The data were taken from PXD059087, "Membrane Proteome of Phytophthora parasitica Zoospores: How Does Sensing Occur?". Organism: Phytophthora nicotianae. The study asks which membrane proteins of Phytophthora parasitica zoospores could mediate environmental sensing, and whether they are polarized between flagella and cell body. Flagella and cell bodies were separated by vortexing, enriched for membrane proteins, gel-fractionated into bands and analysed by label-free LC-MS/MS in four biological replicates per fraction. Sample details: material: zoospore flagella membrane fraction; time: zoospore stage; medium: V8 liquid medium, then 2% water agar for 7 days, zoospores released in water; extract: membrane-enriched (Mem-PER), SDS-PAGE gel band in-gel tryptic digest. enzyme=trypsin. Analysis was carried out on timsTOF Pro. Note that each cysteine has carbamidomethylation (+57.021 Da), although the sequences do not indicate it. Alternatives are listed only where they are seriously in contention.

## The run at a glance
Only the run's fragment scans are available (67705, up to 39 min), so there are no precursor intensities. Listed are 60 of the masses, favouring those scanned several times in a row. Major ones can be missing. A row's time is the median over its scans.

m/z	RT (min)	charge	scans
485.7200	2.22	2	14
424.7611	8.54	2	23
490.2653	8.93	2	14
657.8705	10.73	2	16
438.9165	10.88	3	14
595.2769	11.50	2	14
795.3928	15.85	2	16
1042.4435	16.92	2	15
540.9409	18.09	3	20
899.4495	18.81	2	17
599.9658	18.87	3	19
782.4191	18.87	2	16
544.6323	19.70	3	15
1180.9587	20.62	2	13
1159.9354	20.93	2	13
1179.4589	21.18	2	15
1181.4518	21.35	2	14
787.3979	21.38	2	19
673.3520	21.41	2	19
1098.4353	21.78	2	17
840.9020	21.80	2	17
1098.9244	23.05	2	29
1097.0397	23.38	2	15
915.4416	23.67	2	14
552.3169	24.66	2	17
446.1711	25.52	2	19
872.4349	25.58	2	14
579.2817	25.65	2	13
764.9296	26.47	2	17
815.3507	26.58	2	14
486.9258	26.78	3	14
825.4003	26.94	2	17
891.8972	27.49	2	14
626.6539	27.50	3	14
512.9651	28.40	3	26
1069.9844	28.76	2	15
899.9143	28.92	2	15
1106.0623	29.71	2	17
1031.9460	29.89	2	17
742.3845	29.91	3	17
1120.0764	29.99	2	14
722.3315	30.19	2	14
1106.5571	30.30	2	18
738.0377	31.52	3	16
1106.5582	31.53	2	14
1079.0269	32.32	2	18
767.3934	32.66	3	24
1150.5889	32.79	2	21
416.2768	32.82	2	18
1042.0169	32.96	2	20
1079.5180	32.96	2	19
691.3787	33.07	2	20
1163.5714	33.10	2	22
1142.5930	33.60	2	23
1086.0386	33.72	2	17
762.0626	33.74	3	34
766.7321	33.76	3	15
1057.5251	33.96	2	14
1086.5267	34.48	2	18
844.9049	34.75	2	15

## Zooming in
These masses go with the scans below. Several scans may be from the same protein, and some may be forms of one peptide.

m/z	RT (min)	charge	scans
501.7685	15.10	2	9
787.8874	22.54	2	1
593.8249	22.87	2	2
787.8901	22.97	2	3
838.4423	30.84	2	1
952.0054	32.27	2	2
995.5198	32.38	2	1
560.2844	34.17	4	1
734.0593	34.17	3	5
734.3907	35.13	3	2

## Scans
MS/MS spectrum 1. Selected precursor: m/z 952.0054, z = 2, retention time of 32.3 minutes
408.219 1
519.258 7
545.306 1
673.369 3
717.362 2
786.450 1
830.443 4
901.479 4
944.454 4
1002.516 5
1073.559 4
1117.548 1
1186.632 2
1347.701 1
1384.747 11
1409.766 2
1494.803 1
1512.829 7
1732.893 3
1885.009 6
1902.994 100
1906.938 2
Ion assignments:
545.306: y4
673.369: y6 +GA
786.450: y7 +L
1073.559: y10 +ATD
1186.632: y11 +L
1384.747: y13 +PT
1732.893: y16 +GYQ
519.258: b5
717.362: b7 +PT
830.443: b8 +L
901.479: b9 +A
1002.516: b10 +T
1117.548: b11 +D
1494.803: y14-H2O
1902.994: precursor
Sequence: AVGYQPTLATDLGALQER (very high)

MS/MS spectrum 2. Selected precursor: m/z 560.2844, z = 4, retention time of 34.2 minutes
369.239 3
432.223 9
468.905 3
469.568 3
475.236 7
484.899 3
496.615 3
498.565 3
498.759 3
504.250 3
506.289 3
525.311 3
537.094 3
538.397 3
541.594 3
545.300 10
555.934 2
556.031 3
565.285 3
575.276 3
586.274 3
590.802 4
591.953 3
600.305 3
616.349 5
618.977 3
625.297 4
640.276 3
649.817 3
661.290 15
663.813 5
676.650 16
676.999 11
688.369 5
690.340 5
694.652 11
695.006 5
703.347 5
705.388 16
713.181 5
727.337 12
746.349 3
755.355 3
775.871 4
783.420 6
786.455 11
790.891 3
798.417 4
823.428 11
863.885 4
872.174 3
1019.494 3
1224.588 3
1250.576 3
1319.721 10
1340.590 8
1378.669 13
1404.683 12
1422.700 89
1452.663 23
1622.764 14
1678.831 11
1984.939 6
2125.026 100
Ion assignments:
432.223: y3 +QER
545.300: y4 +L
616.349: y5 +A
786.455: y7 +LG
1224.588: y11
1422.700: y13 +PT
775.871: y14++ +Q
2125.026: y20
525.311: b6
688.369: b7 +Y
1452.663: b14
1622.764: b16 +LG
1404.683: y13-H2O
703.347: y13-NH3++
798.417: b8-H2O
556.031: precursor-NH3++++
Sequence: IPSAVGYQPTLATDLGALQER plus a calcium ion in place of two protons (+37.947 Da), site not determined (low)

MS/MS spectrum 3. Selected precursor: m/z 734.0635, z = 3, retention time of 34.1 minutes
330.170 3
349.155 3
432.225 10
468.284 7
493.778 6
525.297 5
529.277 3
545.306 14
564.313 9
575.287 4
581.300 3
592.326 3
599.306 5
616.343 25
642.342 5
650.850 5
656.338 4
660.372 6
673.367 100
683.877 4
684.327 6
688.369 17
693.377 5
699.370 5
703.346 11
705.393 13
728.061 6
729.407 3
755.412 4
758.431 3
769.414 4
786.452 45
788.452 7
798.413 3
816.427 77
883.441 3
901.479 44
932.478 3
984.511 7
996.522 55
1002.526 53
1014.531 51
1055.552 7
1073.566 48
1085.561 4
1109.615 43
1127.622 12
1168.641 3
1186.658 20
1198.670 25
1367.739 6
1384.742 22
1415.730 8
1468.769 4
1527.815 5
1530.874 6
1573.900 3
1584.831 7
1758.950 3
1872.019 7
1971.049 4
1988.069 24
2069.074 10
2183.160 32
Compared with scan 1, the neutral mass is about 297.17 Da heavier. Shared peaks include that scan's y4, y6, y7, y10, y11 and y13. Shifted by that mass: that scan's b5 to 816.427 (b8 here), b7 to 1014.531 (b10 here), b8 to 1127.622 (b11 here).
Ion assignments:
432.225: y3 +QER
545.306: y4 +L
616.343: y5 +A
673.367: y6 +G
786.452: y7 +L
901.479: y8 +D
1002.526: y9 +T
1073.566: y10 +A
1186.658: y11 +L
1384.742: y13 +PT
468.284: b5
688.369: b7 +GY
816.427: b8 +Q
1014.531: b10 +PT
1127.622: b11 +L
1527.815: b15
1584.831: b16 +G
656.338: y6-NH3
769.414: y7-NH3
984.511: y9-H2O
1055.552: y10-H2O
1168.641: y11-H2O
1367.739: y13-NH3
683.877: y13-H2O++
2069.074: y20-H2O
798.413: b8-H2O
996.522: b10-H2O
1109.615: b11-H2O
660.372: a7
728.061: precursor-H2O+++
330.170: internal TDL
349.155: internal GYQ
575.287: internal PSAVGY
599.306: internal PTLATD
Sequence: IPSAVGYQPTLATDLGALQER (very high)

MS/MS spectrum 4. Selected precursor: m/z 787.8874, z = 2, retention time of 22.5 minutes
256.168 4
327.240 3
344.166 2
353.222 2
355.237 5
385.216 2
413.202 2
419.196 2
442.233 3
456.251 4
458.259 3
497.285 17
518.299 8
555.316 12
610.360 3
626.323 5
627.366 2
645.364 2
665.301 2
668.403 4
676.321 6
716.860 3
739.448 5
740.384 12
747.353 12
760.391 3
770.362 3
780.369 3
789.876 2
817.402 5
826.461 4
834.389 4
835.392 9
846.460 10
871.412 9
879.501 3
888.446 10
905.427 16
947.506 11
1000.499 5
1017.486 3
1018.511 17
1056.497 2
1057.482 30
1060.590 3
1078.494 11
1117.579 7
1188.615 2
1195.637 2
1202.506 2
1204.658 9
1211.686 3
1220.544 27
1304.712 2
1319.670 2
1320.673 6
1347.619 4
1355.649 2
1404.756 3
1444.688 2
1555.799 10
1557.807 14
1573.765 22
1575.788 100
Ion assignments:
497.285: y5
626.323: y6 +E
740.384: y7 +N
871.412: y8 +M
1057.482: y10 +GQ[Deamidated]
1220.544: y11 +Y
716.860: y13++ +LV
256.168: b3 +AAL
355.237: b4 +V
518.299: b5 +Y
835.392: b8 +GQ[Deamidated]M
1078.494: b10 +NE
817.402: b8-H2O
327.240: a4
Sequence: AALVYGQ[Deamidated]MNEPPGAR (high)

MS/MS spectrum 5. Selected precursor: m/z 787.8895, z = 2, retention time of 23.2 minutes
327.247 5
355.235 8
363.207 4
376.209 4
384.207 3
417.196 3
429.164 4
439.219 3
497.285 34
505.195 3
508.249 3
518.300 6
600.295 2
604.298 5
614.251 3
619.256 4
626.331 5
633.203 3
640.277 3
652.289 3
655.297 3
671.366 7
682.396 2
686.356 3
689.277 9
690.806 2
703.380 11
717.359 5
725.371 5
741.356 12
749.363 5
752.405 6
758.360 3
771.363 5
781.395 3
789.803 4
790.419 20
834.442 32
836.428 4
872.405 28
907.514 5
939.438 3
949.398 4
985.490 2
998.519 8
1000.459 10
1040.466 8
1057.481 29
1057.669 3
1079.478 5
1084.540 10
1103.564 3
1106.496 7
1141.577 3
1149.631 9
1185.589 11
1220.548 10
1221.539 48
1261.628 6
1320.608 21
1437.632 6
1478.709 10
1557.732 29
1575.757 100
The same precursor as scan 4. A modification may sit on another residue here, which would move the fragments between the two sites. Shared peaks include that scan's b4, b5, y5, y6, y10 and y11.
Ion assignments:
497.285: y5
626.331: y6 +E
741.356: y7 +N[Deamidated]
872.405: y8 +M
1000.459: y9 +Q
1057.481: y10 +G
1220.548: y11 +Y
355.235: b4
518.300: b5 +Y
703.380: b7 +GQ
1040.466: y10-NH3
686.356: b7-NH3
Sequence: AALVYGQMN[Deamidated]EPPGAR (very high)

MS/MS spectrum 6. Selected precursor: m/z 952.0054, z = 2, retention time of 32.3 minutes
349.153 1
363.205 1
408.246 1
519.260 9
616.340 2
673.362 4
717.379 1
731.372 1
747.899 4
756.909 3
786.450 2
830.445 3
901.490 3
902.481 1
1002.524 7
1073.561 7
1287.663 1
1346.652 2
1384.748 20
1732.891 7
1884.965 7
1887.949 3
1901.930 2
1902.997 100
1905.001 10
The same precursor as scan 1 and at about the same time. Recurring here: scan 1's b8, b9, b10, y6, y7, y10, y13 and y16.
Ion assignments:
616.340: y5
673.362: y6 +G
786.450: y7 +L
1073.561: y10 +ATD
1384.748: y13 +PTL
756.909: y14++ +Q
1732.891: y16 +GY
519.260: b5
830.445: b8 +PTL
901.490: b9 +A
1002.524: b10 +T
1287.663: b13 +DLG
747.899: y14-H2O++
1902.997: precursor
349.153: internal GYQ
Sequence: AVGYQPTLATDLGALQER (very high)

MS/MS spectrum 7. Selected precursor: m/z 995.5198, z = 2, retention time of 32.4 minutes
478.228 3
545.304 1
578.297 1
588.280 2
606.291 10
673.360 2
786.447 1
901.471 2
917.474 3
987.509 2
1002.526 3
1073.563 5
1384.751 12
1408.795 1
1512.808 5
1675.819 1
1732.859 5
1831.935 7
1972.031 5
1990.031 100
Against scan 1, this peptide measures about 87.03 Da heavier. Shared peaks include that scan's y4, y6, y7, y10, y13 and y16. Shifted by that mass: that scan's b5 to 606.291 (b6 here), b8 to 917.474 (b9 here).
Ion assignments:
545.304: y4
673.360: y6 +GA
786.447: y7 +L
901.471: y8 +D
1002.526: y9 +T
1073.563: y10 +A
1384.751: y13 +PTL
1512.808: y14 +Q
1732.859: y16 +GY
1831.935: y17 +V
478.228: b5
606.291: b6 +Q
917.474: b9 +PTL
588.280: b6-H2O
578.297: a6
1990.031: precursor
Sequence: SAVGYQPTLATDLGALQER (very high)

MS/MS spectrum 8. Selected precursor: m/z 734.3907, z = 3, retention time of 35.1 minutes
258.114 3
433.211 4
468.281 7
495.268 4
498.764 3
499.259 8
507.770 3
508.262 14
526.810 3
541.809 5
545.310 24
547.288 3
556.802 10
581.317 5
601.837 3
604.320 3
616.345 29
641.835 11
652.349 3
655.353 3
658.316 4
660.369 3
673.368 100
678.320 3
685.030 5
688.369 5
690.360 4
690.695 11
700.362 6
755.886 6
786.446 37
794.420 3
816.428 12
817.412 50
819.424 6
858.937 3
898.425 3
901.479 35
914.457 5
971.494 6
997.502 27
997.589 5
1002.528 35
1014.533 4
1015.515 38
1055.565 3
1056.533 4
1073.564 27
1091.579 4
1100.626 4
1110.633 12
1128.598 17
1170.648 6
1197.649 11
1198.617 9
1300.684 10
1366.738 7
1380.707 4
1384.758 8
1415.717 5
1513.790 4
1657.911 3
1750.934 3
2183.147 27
Relative to scan 3, the neutral mass is about 0.98 Da heavier. Shared peaks include scan 3's y4, y5, y6, y7, y8, y9, y10 and y13. Moved by the same mass: that scan's b8 to 817.412, b10 to 1015.515, b11 to 1128.598.
Ion assignments:
545.310: y4
616.345: y5 +A
673.368: y6 +G
786.446: y7 +L
901.479: y8 +D
1002.528: y9 +T
1073.564: y10 +A
1384.758: y13 +PTL
1513.790: y14 +Q[Deamidated]
468.281: b5
688.369: b7 +GY
817.412: b8 +Q[Deamidated]
914.457: b9 +P
1015.515: b10 +T
1128.598: b11 +L
1300.684: b13 +AT
1415.717: b14 +D
655.353: y6-H2O
1056.533: y10-NH3
1366.738: y13-H2O
858.937: y16-NH3++
997.502: b10-H2O
Sequence: IPSAVGYQ[Deamidated]PTLATDLGALQER (very high)

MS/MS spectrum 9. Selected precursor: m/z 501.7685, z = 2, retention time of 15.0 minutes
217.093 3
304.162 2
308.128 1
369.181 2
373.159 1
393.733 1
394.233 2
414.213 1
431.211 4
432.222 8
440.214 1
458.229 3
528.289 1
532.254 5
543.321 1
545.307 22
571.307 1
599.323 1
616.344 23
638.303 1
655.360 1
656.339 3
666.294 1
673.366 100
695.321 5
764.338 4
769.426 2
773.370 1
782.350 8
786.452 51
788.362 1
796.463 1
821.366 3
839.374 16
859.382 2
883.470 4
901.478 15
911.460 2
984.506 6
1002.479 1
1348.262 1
Relative to scan 1, this peptide measures about 900.47 Da lighter. Shared peaks include that scan's y4, y6 and y7.
Ion assignments:
304.162: y2 +ER
432.222: y3 +Q
545.307: y4 +L
616.344: y5 +A
673.366: y6 +G
786.452: y7 +L
393.733: y7++
901.478: y8 +D
458.229: b5
571.307: b6 +L
414.213: y3-H2O
599.323: y5-NH3
655.360: y6-H2O
656.339: y6-NH3
769.426: y7-NH3
883.470: y8-H2O
369.181: b4-H2O
440.214: b5-H2O
Sequence: TDLGALQER (very high)

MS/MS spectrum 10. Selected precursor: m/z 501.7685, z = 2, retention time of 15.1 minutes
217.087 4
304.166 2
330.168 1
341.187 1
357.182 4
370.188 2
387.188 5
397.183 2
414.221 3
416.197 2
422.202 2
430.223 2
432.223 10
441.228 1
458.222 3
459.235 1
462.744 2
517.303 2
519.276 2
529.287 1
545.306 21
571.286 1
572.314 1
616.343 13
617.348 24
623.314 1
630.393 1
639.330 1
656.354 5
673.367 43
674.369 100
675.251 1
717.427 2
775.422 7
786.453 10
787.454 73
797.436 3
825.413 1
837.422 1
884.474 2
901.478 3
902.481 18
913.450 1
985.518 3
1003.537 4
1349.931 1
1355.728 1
The same precursor as scan 9 and at about the same time. Shared peaks include scan 9's b5, y2, y3, y4, y5, y6, y7 and y8.
Ion assignments:
304.166: y2 +ER
432.223: y3 +Q
545.306: y4 +L
616.343: y5 +A
673.367: y6 +G
786.453: y7 +L
901.478: y8 +D
217.087: b2 +TD
330.168: b3 +L
387.188: b4 +G
458.222: b5 +A
Sequence: TDLGALQER (very high)

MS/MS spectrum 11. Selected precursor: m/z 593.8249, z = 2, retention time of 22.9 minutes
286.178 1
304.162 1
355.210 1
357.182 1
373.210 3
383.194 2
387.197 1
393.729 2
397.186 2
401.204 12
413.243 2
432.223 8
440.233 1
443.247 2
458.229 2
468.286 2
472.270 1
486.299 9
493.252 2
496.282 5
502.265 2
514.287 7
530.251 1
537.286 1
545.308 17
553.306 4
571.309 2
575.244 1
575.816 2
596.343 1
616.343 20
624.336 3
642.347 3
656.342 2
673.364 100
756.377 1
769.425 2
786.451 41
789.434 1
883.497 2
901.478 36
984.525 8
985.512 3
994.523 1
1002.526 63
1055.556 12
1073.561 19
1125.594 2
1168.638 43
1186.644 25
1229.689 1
Relative to scan 9, this peptide measures about 184.11 Da heavier. Recurring here: that scan's y2, y3, y4, y5, y6, y7, y7++ and y8. Moved by the same mass: that scan's b5 to 642.347 (b7 here).
Ion assignments:
304.162: y2 +ER
432.223: y3 +Q
545.308: y4 +L
616.343: y5 +A
673.364: y6 +G
786.451: y7 +L
393.729: y7++
901.478: y8 +D
1002.526: y9 +T
1073.561: y10 +A
537.286: y10++
286.178: b3 +LAT
401.204: b4 +D
514.287: b5 +L
571.309: b6 +G
642.347: b7 +A
883.497: b9 +LQ
656.342: y6-NH3
769.425: y7-NH3
984.525: y9-H2O
985.512: y9-NH3
493.252: y9-NH3++
1055.556: y10-H2O
383.194: b4-H2O
496.282: b5-H2O
553.306: b6-H2O
624.336: b7-H2O
994.523: b10-H2O
373.210: a4
1186.644: precursor
Sequence: LATDLGALQER (very high)

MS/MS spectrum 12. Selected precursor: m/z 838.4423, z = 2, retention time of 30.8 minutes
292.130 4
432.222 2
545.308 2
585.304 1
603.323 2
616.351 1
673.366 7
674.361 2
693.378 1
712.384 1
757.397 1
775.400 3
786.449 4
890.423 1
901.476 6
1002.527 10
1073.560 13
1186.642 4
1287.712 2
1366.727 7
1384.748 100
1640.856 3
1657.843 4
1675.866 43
Compared with scan 1, the neutral mass is about 227.13 Da lighter. Recurring here: scan 1's y4, y6, y7, y10, y11 and y13. Moved by the same mass: scan 1's b5 to 292.130 (b2 here), b8 to 603.323 (b5 here), b9 to 674.361 (b6 here), b10 to 775.400 (b7 here), b11 to 890.423 (b8 here).
Ion assignments:
432.222: y3 +QER
545.308: y4 +L
616.351: y5 +A
673.366: y6 +G
786.449: y7 +L
901.476: y8 +D
1002.527: y9 +T
1073.560: y10 +A
1186.642: y11 +L
1287.712: y12 +T
1384.748: y13 +P
292.130: b2 +YQ
603.323: b5 +PTL
674.361: b6 +A
775.400: b7 +T
890.423: b8 +D
1366.727: y13-H2O
585.304: b5-H2O
757.397: b7-H2O
1675.866: precursor
Sequence: YQPTLATDLGALQER (very high)

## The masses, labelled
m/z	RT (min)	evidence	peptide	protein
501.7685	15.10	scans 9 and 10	TDLGALQER	ATP synthase subunit beta (W2GK80)
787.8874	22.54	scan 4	AALVYGQ[Deamidated]MNEPPGAR	ATP synthase subunit beta (W2GK80)
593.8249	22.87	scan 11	LATDLGALQER	ATP synthase subunit beta (W2GK80)
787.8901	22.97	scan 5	AALVYGQMN[Deamidated]EPPGAR	ATP synthase subunit beta (W2GK80)
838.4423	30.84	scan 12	YQPTLATDLGALQER	ATP synthase subunit beta (W2GK80)
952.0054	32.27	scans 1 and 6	AVGYQPTLATDLGALQER	ATP synthase subunit beta (W2GK80)
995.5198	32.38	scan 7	SAVGYQPTLATDLGALQER	ATP synthase subunit beta (W2GK80)
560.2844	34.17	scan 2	IPSAVGYQPTLATDLGALQER, carrying a calcium ion in place of two protons (+37.947 Da) at an undetermined site (only a guess)	ATP synthase subunit beta (W2GK80), if the peptide is right
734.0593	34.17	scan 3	IPSAVGYQPTLATDLGALQER	ATP synthase subunit beta (W2GK80)
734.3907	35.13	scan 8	IPSAVGYQ[Deamidated]PTLATDLGALQER	ATP synthase subunit beta (W2GK80)

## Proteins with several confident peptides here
- Scans 1, 3, 4, 5, 6, 7, 8, 9, 10, 11 and 12: 7 peptides of ATP synthase subunit beta (AM587_10013144, W2GK80). These scans cover residues 237-251 and 297-317 of its 501 residues. Scan 2 may belong here too.